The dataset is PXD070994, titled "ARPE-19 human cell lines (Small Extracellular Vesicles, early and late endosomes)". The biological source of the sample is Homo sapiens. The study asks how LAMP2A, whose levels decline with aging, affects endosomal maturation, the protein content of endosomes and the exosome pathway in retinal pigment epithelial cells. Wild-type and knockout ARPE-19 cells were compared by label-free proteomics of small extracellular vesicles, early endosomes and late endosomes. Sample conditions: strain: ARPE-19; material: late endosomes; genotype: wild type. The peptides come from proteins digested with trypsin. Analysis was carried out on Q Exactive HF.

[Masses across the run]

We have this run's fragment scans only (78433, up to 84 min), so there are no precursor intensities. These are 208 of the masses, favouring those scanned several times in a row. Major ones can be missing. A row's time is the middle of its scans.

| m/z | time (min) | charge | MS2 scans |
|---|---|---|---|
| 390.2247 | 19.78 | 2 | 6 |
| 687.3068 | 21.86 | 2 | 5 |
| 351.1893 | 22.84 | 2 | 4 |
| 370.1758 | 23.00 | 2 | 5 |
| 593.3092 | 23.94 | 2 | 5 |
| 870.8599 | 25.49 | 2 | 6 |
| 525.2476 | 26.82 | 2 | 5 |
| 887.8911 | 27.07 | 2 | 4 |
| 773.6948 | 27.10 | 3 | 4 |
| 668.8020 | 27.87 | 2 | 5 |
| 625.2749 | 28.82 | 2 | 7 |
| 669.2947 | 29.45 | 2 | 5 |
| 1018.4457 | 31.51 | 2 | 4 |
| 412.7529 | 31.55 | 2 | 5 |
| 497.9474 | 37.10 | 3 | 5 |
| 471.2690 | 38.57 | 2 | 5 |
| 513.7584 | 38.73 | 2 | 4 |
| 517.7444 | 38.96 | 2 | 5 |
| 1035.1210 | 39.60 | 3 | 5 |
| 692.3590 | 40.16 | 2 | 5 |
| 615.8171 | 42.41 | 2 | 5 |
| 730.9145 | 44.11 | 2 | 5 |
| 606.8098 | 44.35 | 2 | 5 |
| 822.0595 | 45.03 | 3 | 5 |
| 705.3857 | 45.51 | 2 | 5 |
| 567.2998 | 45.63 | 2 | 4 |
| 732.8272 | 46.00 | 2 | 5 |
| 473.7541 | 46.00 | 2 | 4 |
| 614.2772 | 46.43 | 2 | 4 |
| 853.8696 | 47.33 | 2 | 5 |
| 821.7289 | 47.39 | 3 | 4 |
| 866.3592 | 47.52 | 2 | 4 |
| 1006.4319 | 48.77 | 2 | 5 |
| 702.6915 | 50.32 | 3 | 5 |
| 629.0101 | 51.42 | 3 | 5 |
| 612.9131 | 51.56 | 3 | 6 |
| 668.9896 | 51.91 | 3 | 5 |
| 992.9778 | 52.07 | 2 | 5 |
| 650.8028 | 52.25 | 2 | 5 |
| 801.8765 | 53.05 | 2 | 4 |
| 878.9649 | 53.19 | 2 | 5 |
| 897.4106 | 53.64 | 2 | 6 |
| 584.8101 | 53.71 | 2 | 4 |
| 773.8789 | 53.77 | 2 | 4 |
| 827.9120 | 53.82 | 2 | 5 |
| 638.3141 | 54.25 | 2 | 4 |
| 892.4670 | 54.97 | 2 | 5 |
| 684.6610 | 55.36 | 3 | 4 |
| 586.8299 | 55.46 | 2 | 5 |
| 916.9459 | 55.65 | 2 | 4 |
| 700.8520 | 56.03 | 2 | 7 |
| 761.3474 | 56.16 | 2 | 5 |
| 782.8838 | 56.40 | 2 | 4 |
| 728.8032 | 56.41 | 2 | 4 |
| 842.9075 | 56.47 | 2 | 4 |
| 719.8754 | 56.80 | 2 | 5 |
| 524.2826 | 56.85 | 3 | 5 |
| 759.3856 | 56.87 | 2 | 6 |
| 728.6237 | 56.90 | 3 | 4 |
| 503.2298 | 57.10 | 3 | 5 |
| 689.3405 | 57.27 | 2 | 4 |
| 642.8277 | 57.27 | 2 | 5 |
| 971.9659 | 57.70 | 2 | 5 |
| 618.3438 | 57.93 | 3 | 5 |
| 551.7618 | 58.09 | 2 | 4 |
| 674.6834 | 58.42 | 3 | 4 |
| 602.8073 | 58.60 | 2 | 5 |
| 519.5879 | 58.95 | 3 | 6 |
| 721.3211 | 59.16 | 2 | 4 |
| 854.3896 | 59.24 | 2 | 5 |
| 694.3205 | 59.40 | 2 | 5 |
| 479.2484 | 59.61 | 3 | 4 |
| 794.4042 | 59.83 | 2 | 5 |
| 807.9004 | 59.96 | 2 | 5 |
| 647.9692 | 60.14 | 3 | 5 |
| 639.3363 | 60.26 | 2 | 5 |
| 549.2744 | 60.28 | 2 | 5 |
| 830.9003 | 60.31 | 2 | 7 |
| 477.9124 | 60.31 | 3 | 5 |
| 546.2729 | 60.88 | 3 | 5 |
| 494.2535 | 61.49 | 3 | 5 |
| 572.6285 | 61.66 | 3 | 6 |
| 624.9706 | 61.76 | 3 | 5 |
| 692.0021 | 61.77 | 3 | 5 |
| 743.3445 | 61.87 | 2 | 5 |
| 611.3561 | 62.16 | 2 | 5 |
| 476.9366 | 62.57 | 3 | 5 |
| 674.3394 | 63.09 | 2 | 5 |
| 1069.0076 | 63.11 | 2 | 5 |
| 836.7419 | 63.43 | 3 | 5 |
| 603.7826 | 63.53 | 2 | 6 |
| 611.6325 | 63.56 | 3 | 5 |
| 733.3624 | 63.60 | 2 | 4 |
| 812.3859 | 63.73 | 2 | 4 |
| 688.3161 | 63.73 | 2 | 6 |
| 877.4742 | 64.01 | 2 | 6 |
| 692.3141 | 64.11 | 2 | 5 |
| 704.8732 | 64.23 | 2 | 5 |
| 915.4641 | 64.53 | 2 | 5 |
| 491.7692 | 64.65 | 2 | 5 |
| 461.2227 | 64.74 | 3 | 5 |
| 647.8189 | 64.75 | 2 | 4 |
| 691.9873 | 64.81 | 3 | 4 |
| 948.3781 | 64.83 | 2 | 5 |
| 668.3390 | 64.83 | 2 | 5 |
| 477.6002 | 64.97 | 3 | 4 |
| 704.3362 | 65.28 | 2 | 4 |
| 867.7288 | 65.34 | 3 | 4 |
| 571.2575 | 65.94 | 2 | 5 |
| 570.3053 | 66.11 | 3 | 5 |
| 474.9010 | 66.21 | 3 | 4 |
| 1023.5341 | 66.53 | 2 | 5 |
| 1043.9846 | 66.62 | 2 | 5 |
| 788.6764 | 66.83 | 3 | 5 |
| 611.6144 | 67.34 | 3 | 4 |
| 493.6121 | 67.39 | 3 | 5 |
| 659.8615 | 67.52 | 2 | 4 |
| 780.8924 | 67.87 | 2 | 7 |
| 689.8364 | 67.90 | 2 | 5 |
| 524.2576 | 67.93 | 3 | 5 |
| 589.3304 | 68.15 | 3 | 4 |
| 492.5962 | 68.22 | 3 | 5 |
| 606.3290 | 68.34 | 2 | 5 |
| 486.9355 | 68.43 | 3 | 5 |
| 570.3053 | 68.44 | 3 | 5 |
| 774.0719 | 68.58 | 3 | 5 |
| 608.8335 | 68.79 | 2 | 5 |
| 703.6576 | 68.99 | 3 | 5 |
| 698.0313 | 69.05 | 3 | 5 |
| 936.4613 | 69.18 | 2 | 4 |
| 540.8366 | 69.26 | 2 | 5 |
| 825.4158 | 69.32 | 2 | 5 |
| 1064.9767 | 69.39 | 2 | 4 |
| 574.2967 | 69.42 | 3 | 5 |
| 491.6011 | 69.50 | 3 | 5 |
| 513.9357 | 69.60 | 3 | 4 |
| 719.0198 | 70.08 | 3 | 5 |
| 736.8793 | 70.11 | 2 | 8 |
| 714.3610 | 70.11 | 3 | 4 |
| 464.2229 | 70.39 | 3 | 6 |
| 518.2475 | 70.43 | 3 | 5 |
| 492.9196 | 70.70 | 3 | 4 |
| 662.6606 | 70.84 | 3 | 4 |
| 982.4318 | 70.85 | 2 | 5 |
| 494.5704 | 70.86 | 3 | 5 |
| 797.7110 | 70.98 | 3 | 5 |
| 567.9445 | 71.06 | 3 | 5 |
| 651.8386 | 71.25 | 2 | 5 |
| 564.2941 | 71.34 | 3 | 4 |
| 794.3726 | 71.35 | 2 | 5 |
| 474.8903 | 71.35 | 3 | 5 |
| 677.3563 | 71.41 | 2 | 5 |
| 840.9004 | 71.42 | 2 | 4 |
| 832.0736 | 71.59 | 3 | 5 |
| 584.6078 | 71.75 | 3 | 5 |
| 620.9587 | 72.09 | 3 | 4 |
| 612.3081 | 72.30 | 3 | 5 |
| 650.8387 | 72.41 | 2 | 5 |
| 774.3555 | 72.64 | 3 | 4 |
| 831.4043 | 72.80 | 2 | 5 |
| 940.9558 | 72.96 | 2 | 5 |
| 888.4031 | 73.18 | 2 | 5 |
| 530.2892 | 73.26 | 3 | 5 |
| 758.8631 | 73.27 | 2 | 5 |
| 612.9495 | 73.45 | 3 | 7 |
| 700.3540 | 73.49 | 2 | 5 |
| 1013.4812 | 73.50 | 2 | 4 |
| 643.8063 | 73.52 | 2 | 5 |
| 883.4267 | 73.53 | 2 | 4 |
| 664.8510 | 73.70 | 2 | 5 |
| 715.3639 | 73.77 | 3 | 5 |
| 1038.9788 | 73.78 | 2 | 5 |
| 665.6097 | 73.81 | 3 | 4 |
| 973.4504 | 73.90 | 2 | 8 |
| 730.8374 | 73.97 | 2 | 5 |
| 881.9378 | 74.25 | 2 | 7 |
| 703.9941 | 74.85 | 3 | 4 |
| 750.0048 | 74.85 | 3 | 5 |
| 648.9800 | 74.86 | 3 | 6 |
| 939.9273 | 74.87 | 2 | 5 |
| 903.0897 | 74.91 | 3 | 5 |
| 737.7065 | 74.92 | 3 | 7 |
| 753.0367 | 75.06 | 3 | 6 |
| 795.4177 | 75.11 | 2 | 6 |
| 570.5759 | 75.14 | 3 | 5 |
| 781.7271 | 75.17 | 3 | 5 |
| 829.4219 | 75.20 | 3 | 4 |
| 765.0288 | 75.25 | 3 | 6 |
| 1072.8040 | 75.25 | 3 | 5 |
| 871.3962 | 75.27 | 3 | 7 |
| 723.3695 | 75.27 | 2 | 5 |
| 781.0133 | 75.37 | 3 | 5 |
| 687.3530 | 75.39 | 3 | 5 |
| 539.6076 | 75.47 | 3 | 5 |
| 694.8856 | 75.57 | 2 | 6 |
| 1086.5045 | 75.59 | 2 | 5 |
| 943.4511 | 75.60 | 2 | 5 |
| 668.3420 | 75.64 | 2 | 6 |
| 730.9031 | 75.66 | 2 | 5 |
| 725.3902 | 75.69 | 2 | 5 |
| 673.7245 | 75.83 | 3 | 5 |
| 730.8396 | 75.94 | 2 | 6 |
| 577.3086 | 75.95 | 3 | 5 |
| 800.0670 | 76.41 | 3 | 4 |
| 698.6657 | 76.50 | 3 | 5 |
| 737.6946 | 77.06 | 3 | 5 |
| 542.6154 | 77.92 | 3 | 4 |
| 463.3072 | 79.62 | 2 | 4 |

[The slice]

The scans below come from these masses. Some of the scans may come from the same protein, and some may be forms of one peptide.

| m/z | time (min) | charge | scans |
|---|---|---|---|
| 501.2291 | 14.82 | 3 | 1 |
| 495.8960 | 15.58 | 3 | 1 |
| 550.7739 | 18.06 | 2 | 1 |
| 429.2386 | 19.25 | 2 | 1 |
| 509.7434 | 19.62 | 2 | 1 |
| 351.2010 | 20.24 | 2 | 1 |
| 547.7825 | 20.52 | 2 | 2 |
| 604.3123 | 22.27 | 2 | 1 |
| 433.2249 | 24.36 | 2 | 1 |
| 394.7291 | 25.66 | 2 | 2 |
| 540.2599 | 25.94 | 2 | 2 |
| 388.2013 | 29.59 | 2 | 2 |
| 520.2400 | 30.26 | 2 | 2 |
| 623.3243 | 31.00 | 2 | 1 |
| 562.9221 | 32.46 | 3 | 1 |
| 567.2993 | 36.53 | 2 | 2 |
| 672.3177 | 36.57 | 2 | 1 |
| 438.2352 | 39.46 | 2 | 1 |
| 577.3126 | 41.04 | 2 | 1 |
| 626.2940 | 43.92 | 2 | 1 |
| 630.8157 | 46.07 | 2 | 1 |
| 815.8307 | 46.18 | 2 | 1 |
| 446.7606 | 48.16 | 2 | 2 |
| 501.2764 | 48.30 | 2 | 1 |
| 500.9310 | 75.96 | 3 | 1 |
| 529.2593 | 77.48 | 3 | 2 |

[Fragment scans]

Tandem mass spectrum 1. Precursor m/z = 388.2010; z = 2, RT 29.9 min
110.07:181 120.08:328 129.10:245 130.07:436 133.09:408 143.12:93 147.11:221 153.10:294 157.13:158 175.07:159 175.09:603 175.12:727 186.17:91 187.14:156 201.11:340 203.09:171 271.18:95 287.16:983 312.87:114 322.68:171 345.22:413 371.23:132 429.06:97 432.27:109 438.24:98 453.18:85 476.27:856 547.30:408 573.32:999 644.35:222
Ranked matches:
- MAPMGIR | 0.99
What each peak is: a2 (175.09); y1 (175.12); b2 (203.09); y2-17 (271.18); y5^2 (287.16); y6^2 (322.68); y3 (345.22); y4 (476.27); y5 (573.32); y6 (644.35)

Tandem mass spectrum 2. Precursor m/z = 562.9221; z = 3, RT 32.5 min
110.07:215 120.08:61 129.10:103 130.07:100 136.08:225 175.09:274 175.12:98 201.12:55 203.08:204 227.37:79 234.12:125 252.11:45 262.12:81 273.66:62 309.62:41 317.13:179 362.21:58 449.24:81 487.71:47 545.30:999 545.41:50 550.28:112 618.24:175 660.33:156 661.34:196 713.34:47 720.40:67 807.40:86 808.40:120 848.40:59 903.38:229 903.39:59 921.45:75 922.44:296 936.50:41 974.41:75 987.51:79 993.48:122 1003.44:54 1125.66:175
Ranked matches:
- C(pyrocam)LSHHVADAYTSSQK | 0.35
- another sequence or form | 0.65
What each peak is: H immonium (110.07); y1-18 (129.10); Y immonium (136.08); b5^2 (309.62); y3 (362.21); y4 (449.24); b9^2 (487.71); y5 (550.28); b5 (618.24); y6 (713.34); b8 (903.38); b9 (974.41)

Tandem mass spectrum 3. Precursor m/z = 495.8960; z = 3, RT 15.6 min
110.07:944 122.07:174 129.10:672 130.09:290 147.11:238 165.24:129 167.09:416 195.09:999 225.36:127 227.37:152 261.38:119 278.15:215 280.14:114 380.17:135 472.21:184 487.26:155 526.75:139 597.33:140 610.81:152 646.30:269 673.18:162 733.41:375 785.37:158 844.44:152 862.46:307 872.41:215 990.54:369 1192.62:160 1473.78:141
Ranked matches:
- GHAGGPHSNQHQMK | 0.99
What each peak is: H immonium (110.07); y1-18 (129.10); y1-17 (130.09); y1 (147.11); a2 (167.09); b2 (195.09); y2 (278.15); b5 (380.17); b10^2 (472.21); y12^2 (646.30); y6 (785.37); y7 (872.41)

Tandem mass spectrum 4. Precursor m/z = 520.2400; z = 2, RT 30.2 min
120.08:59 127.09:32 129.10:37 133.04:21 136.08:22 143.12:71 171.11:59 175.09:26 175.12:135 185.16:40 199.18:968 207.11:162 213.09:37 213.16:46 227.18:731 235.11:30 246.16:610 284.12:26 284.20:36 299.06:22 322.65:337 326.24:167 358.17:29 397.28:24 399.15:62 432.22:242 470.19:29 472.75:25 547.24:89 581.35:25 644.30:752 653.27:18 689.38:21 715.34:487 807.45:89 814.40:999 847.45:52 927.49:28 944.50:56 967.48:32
Ranked matches:
- AMLATMC(cam)GGK | 0.60
- another sequence or form | 0.40
What each peak is: y1-18 (129.10); C(cam) immonium (133.04); a2 (175.09); y6 (653.27)
Probably mixed in: LIVAPDADAR (2+), giving y1 (175.12); b2 (227.18); y2 (246.16); b3 (326.24); b4 (397.28); y4 (432.22); y5 (547.24); y6 (644.30); y7 (715.34); y8 (814.40); y9 (927.49)

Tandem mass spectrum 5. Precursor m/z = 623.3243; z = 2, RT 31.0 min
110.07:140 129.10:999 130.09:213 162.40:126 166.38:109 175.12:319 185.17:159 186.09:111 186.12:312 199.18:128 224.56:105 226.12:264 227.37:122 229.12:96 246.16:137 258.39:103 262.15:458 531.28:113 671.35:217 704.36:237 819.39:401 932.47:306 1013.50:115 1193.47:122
Ranked matches:
- ANKIDDVIDSR | 0.99
What each peak is: y1 (175.12); b2 (186.09); y2 (262.15); y6 (704.36); y7 (819.39); y8 (932.47)

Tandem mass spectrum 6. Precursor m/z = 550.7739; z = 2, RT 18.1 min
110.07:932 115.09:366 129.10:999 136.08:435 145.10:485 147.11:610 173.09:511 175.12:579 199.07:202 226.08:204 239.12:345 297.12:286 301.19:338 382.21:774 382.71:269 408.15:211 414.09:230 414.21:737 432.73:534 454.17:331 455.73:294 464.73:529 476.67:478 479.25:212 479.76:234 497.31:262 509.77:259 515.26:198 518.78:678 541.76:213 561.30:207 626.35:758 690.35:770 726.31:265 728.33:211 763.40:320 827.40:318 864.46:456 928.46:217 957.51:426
Ranked matches:
- ATTHEIM(ox)GPK | 0.99
What each peak is: H immonium (110.07); y1-18 (129.10); a2 (145.10); y1 (147.11); b2 (173.09); y3 (301.19); y7-64^2 (382.21); y7^2 (414.21); y8-64^2 (432.73); y8-18^2 (455.73); y8^2 (464.73); y5-64 (497.31); y9^2 (515.26); parent-64^2 (518.78); parent-18^2 (541.76); y5 (561.30); y6 (690.35); y7 (827.40); y8-64 (864.46); y8 (928.46)

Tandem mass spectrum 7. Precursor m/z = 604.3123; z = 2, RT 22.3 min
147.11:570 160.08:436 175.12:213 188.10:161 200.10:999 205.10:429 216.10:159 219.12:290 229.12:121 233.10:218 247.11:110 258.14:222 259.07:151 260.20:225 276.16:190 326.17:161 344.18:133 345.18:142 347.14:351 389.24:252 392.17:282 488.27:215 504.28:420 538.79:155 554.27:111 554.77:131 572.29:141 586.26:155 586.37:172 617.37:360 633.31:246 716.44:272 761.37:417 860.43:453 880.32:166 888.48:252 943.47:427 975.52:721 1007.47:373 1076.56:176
Ranked matches:
- MTSGDVLSNRK | 0.90
What each peak is: y1 (147.11); a2 (205.10); b2 (233.10); y9^2 (488.27); y4 (504.28); y10^2 (538.79); y5 (617.37); y6 (716.44); y8 (888.48); y9 (975.52); y10 (1076.56)
Probably mixed in: AQM(ox)VQEDLEK (2+), giving b2 (200.10); y2 (276.16); b3 (347.14); y3 (389.24); y5 (633.31); y6 (761.37); y7 (860.43); y8 (1007.47)

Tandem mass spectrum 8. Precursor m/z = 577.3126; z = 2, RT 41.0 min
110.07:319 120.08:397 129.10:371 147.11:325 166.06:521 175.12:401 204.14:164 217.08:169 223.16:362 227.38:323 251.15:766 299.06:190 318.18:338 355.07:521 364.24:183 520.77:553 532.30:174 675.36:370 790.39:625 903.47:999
Ranked matches:
- IHLDVC(cam)QLR | 0.99
What each peak is: H immonium (110.07); y1 (175.12); a2 (223.16); b2 (251.15); b3 (364.24); y8^2 (520.77); y5 (675.36); y6 (790.39); y7 (903.47)

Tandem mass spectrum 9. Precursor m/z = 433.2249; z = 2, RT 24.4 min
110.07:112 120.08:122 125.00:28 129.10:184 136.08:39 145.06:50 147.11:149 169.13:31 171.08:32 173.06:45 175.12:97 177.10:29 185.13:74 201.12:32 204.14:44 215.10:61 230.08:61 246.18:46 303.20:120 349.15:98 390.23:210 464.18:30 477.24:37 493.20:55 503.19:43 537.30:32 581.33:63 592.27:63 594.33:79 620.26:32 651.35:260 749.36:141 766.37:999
Ranked matches:
- VN(deam)GGFSGVK | 0.99
What each peak is: F immonium (120.08); y1-18 (129.10); internal SG (145.06); y1 (147.11); internal N(deam)G (173.06); b2 (215.10); internal N(deam)GG (230.08); y2 (246.18); y3 (303.20); internal GGFS (349.15); y4 (390.23); y5 (537.30); a7 (592.27); y6 (594.33); b7 (620.26); y7 (651.35); y8 (766.37)

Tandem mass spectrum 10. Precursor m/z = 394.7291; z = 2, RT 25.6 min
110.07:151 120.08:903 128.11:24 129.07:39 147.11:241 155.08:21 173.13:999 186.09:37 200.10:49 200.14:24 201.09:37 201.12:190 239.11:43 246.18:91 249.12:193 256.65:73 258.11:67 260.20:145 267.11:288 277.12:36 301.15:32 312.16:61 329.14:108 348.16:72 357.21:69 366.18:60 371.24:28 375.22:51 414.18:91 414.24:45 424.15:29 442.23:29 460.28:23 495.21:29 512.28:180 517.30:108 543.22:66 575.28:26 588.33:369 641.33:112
Ranked matches:
- SLAGAELK | 0.98
What each peak is: y1 (147.11); a2 (173.13); internal AGA (200.10); b2 (201.12); internal GAE (258.11); y2 (260.20); internal AGAE (329.14); y4 (460.28); y5 (517.30); y6 (588.33)

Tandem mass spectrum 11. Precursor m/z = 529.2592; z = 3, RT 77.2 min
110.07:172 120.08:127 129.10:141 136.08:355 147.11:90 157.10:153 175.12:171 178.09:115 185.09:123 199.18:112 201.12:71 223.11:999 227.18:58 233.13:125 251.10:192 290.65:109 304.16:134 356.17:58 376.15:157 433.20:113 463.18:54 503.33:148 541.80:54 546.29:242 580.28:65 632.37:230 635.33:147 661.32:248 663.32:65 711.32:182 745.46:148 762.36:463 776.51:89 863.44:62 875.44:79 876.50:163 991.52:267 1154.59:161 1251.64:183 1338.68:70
Ranked matches:
- NKHEAMITDLEER | 0.99
What each peak is: H immonium (110.07); y1 (175.12); b5^2 (290.65); y2 (304.16); b6^2 (356.17); y3 (433.20); y4 (546.29); b5 (580.28); y5 (661.32); b6 (711.32); y6 (762.36)

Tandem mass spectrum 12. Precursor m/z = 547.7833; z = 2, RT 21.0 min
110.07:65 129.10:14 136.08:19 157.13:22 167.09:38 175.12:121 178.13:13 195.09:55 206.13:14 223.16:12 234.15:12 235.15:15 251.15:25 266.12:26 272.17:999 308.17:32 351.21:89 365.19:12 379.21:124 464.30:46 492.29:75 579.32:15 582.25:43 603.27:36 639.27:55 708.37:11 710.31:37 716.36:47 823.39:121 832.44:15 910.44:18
Ranked matches:
- LAGHLSEDPR | 0.99
What each peak is: H immonium (110.07); a2 (157.13); internal GH-28 (167.09); y1 (175.12); internal GH (195.09); internal HL-28 (223.16); internal HL (251.15); internal AGH (266.12); y2 (272.17); internal GHL (308.17); a4 (351.21); b4 (379.21); a5 (464.30); b5 (492.29); b6 (579.32); y5 (603.27); b7 (708.37); y6 (716.36); b8 (823.39); y8 (910.44)

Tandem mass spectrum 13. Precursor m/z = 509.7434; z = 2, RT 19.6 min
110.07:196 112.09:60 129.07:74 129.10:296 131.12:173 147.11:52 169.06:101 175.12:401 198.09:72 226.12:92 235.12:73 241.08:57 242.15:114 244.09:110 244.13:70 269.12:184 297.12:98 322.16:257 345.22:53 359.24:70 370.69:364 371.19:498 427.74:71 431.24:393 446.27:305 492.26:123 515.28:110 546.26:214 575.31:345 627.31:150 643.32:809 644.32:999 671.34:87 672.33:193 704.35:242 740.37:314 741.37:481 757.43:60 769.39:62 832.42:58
Ranked matches:
- EGGAEESAIR | 0.99
What each peak is: R-17 immonium (112.09); b2-18 (169.06); y1 (175.12); b3 (244.09); b4-18 (297.12); y3 (359.24); y4 (446.27); y5 (575.31); y6 (704.35); y8 (832.42)

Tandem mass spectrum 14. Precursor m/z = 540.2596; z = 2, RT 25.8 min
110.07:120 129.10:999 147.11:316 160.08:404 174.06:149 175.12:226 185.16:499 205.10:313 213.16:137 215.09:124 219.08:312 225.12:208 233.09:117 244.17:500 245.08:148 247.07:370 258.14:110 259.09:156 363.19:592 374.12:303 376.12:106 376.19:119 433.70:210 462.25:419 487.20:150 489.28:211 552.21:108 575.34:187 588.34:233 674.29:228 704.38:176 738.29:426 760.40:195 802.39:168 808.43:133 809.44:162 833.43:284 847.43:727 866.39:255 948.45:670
Relative to scan 7, the neutral mass is about 128.11 Da lighter. Shared peaks include scan 7's b2. Shifted by that mass: scan 7's y5 to 489.28 (y4 here), y6 to 588.34 (y5 here), y9 to 847.43 (y8 here).
Ranked matches:
- MTSGDVLSNR | 0.99
What each peak is: y1 (175.12); a2 (205.10); b2-18 (215.09); b2 (233.09); y3 (376.19); y4 (489.28); y5 (588.34); y7 (760.40); y8 (847.43)

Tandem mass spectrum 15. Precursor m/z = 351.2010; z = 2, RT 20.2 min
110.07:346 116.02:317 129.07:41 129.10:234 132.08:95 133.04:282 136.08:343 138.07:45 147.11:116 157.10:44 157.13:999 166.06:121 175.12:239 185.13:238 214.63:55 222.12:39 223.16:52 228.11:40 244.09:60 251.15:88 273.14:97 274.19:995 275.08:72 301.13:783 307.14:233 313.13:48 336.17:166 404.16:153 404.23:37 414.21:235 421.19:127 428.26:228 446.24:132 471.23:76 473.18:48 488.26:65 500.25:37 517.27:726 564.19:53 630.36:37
Ranked matches:
- ALAGDVR | 0.98
What each peak is: internal AG (129.07); a2 (157.13); y1 (175.12); b2 (185.13); internal AGD (244.09); y2 (274.19); y4 (446.24); y5 (517.27); y6 (630.36)

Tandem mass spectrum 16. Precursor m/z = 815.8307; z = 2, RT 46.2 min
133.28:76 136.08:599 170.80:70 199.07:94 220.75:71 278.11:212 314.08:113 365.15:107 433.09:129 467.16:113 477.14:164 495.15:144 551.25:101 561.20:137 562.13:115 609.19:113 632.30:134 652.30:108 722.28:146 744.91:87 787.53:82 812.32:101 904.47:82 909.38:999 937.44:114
Ranked matches:
- C(pyrocam)TSYNIPC(cam)TSDMAK | 0.40
- another sequence or form | 0.60
What each peak is: Y immonium (136.08); internal YN (278.11); b3-18 (314.08); internal SYN (365.15); a4 (467.16); b4-18 (477.14); b4 (495.15); y5 (551.25); internal PC(cam)TSD (561.20); b5 (609.19); y6 (652.30); b6 (722.28); y7 (812.32); y8 (909.38)

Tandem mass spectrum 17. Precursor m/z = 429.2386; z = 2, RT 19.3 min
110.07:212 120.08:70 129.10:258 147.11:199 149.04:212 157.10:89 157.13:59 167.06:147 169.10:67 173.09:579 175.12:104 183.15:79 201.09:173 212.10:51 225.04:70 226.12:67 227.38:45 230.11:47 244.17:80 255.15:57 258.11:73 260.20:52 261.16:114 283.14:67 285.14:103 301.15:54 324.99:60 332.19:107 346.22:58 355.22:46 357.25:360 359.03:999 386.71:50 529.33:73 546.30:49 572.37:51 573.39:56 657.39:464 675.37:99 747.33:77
Ranked matches:
- AEGATAPIK | 0.99
What each peak is: y1-18 (129.10); y1 (147.11); a2 (173.09); b2 (201.09); a3 (230.11); b3 (258.11); y2 (260.20); internal GATA (301.15); y3 (357.25); y5 (529.33); y7 (657.39)

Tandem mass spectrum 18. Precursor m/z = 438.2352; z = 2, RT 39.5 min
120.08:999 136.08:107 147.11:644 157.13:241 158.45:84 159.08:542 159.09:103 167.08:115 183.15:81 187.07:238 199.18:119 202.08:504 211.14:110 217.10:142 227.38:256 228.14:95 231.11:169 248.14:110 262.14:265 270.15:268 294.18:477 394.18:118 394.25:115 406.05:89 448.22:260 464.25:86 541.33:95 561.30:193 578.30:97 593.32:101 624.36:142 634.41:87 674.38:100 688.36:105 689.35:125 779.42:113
Ranked matches:
- SNILWDK | 0.99
What each peak is: y1 (147.11); W immonium (159.09); b2 (202.08); y2 (262.14); y3 (448.22); y4 (561.30); y5 (674.38)

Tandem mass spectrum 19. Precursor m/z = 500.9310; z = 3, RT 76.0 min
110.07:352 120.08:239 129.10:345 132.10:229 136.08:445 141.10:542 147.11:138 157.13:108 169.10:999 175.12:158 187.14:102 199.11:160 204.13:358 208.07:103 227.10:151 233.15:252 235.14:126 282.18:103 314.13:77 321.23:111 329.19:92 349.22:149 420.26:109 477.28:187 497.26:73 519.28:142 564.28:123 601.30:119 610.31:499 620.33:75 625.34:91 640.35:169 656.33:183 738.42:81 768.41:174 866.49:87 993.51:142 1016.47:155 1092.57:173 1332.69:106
Ranked matches:
- PALPESLHHSLDGK | 0.99
What each peak is: H immonium (110.07); y1-18 (129.10); a2 (141.10); y1 (147.11); b2 (169.10); internal PE-28 (199.11); y2 (204.13); internal PE (227.10); b3 (282.18); internal PES (314.13); y9^2 (497.26); y5 (519.28); internal PESLH (564.28); y11-18^2 (601.30); y11^2 (610.31); y6 (656.33); y9 (993.51); y12 (1332.69)

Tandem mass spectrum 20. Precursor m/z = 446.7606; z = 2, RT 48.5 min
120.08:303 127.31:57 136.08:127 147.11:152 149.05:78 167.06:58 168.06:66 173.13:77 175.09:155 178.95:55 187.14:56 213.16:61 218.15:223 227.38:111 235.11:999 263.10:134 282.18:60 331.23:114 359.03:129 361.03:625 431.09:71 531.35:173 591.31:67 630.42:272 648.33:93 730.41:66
Ranked matches:
- DFVTVLAK | 0.99
What each peak is: F immonium (120.08); y1 (147.11); internal VL (213.16); y2 (218.15); a2 (235.11); b2 (263.10); y3 (331.23); y5 (531.35); y6 (630.42)

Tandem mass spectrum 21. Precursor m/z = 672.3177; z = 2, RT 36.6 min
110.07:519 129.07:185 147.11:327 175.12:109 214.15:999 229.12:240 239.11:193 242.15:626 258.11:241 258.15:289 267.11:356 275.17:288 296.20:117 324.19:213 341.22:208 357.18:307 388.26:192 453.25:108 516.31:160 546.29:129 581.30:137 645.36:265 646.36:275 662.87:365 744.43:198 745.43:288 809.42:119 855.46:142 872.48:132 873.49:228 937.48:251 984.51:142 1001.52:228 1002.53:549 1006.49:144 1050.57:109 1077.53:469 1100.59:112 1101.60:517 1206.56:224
Ranked matches:
- HEAMITDLEER | 0.99
What each peak is: H immonium (110.07); y1 (175.12); a2 (239.11); b2 (267.11); y4 (546.29); y8 (1006.49); y9 (1077.53); y10 (1206.56)
Probably mixed in: QLVEQVEQIQK (2+), giving y1 (147.11); b2 (242.15); y2 (275.17); b3 (341.22); y3 (388.26); y4 (516.31); y5 (645.36); y6 (744.43); y7 (872.48); y8 (1001.52); y9 (1100.59)

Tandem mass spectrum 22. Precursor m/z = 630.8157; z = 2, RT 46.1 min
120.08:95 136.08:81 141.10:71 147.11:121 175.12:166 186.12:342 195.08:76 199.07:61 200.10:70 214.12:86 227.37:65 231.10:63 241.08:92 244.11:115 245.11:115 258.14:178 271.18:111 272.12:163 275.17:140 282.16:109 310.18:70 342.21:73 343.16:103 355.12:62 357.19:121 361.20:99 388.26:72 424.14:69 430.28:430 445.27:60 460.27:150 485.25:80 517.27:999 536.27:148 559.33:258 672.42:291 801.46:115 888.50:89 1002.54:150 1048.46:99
Ranked matches:
- EENSEIVVWR | 0.99
What each peak is: y1 (175.12); a2 (231.10); b2-18 (241.08); b3-18 (355.12); y2 (361.20); y3 (460.27); y4 (559.33); y5 (672.42); y6 (801.46); y7 (888.50); y8 (1002.54)

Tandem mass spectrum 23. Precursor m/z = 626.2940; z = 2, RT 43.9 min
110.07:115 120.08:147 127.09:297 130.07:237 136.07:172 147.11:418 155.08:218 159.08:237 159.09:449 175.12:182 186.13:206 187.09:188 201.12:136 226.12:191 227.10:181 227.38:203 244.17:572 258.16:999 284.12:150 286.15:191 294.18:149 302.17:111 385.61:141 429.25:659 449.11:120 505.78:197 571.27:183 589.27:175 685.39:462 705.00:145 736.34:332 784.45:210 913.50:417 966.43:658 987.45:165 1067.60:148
Ranked matches:
- WVTEFC(cam)PNAK | 0.99
What each peak is: F immonium (120.08); y1 (147.11); W immonium (159.09); y2-17 (201.12); a2 (258.16); b2 (286.15); y4 (429.25); y5 (589.27); y6 (736.34); y8 (966.43)

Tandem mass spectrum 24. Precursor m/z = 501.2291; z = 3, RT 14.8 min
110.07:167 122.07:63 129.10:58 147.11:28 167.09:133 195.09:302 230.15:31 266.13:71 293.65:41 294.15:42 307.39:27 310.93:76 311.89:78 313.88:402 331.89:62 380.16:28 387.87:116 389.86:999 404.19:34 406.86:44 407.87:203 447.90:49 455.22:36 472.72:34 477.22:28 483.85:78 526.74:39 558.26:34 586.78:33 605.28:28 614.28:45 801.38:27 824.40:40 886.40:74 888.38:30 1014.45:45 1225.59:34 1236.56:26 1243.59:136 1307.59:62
Compared with scan 3, the neutral mass is about 16.00 Da heavier. The peaks in common include scan 3's b2, b5 and y1. Shifted by that mass: that scan's y2 to 294.15, y6 to 801.38.
Ranked matches:
- GHAGGPHSNQHQM(ox)K | 0.99
What each peak is: H immonium (110.07); y1-18 (129.10); y1 (147.11); a2 (167.09); b2 (195.09); y2-64 (230.15); b3 (266.13); y2 (294.15); b5 (380.16); b6 (477.22); b7 (614.28); y6 (801.38); y7-64 (824.40); y7 (888.38); y11 (1236.56); y12-64 (1243.59); y12 (1307.59)

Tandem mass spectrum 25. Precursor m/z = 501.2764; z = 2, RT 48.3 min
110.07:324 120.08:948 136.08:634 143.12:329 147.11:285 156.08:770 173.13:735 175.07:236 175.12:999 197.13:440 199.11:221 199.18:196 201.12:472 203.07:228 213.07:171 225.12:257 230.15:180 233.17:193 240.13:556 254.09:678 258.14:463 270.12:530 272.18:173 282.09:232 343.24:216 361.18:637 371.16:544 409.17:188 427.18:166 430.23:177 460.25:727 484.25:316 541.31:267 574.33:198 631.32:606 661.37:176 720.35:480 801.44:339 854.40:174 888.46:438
Ranked matches:
- ISGIFLTNH | 0.99
What each peak is: H immonium (110.07); F immonium (120.08); y1 (156.08); a2 (173.13); b2 (201.12); a3 (230.15); b3-18 (240.13); b3 (258.14); y2 (270.12); y3 (371.16); y4 (484.25); y5 (631.32); y7 (801.44); y8 (888.46)

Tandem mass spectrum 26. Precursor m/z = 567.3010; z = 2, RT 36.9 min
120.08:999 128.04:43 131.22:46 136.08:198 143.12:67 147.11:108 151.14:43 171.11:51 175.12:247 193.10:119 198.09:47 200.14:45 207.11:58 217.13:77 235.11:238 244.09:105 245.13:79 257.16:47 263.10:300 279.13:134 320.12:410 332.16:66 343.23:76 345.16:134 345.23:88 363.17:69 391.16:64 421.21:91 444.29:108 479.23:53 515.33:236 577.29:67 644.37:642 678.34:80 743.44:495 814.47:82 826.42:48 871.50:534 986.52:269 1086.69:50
Ranked matches:
- FDGAVEAVAVR | 0.99
What each peak is: F immonium (120.08); internal AV-28 (143.12); internal AV (171.11); y1 (175.12); a2 (235.11); internal DGA (244.09); y2-17 (257.16); b2 (263.10); b3 (320.12); y3 (345.23); b4 (391.16); y4 (444.29); y5 (515.33); y6 (644.37); y7 (743.44); y8 (814.47); y9 (871.50); y10 (986.52)

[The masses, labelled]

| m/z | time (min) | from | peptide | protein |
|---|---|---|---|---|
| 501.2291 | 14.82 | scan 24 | GHAGGPHSNQHQM(ox)K | DTNB |
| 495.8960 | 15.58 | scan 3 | GHAGGPHSNQHQMK | DTNB |
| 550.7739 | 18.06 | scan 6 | ATTHEIM(ox)GPK | PICALM |
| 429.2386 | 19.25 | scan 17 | AEGATAPIK | GALNT11 |
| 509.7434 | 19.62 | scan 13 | EGGAEESAIR | SEC24C |
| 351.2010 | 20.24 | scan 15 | ALAGDVR | QSOX2 |
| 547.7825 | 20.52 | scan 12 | LAGHLSEDPR | QSOX2 |
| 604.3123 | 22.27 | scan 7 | MTSGDVLSNRK | BPNT2 |
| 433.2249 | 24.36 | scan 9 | VN(deam)GGFSGVK | MAN1A2 |
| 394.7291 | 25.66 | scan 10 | SLAGAELK | QSOX2 |
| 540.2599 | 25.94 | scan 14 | MTSGDVLSNR | BPNT2 |
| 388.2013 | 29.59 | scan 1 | MAPMGIR | BPNT2 |
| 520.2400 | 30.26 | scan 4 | AMLATMC(cam)GGK (uncertain) | DTNB, if the peptide is right |
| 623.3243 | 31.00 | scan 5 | ANKIDDVIDSR | GALNT11 |
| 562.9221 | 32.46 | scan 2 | C(pyrocam)LSHHVADAYTSSQK (only a guess) | TOR1AIP2, if the peptide is right |
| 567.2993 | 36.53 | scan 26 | FDGAVEAVAVR | MAN1A2 |
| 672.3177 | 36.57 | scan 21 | HEAMITDLEER | MYH9 |
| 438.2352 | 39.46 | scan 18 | SNILWDK | OCLN |
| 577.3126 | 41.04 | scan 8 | IHLDVC(cam)QLR | B3GALNT1 |
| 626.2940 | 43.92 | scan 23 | WVTEFC(cam)PNAK | B3GALNT1 |
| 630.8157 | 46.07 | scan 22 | EENSEIVVWR | QSOX2 |
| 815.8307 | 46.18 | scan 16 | C(pyrocam)TSYNIPC(cam)TSDMAK (only a guess) | SEC24C, if the peptide is right |
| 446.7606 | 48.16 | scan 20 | DFVTVLAK | QSOX2 |
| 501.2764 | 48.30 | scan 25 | ISGIFLTNH | QSOX2 |
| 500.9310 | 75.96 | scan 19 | PALPESLHHSLDGK | QSOX2 |
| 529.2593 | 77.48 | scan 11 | NKHEAMITDLEER | MYH9 |

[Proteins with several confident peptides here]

- Scans 1, 7 and 14: 3 peptides of Golgi-resident adenosine 3',5'-bisphosphate 3'-phosphatase (BPNT2, Q9NX62). These scans cover residues 1-7 and 106-116 of its 359 residues.
- Scans 5 and 17: 2 peptides of Polypeptide N-acetylgalactosaminyltransferase 11 (GALNT11, Q8NCW6). These scans cover residues 73-83 and 313-321 of its 608 residues.
- Scans 8 and 23: 2 peptides of UDP-GalNAc:beta-1,3-N-acetylgalactosaminyltransferase 1 (B3GALNT1, O75752). These scans cover residues 165-174 and 295-303 of its 331 residues.
- Scans 9 and 26: 2 peptides of Mannosyl-oligosaccharide 1,2-alpha-mannosidase IB (MAN1A2, O60476). These scans cover residues 512-522 and 567-575 of its 641 residues.
- Scans 10, 12, 15, 19, 20, 22 and 25: 7 peptides of Sulfhydryl oxidase 2 (QSOX2, Q6ZRP7). These scans cover residues 103-109, 306-315, 344-351, 355-362, 404-412, 515-524 and 619-632 of its 698 residues.
- Scans 11 and 21: 2 peptides of Myosin-9 (MYH9, P35579). These scans cover residues 1023-1035 of its 1960 residues.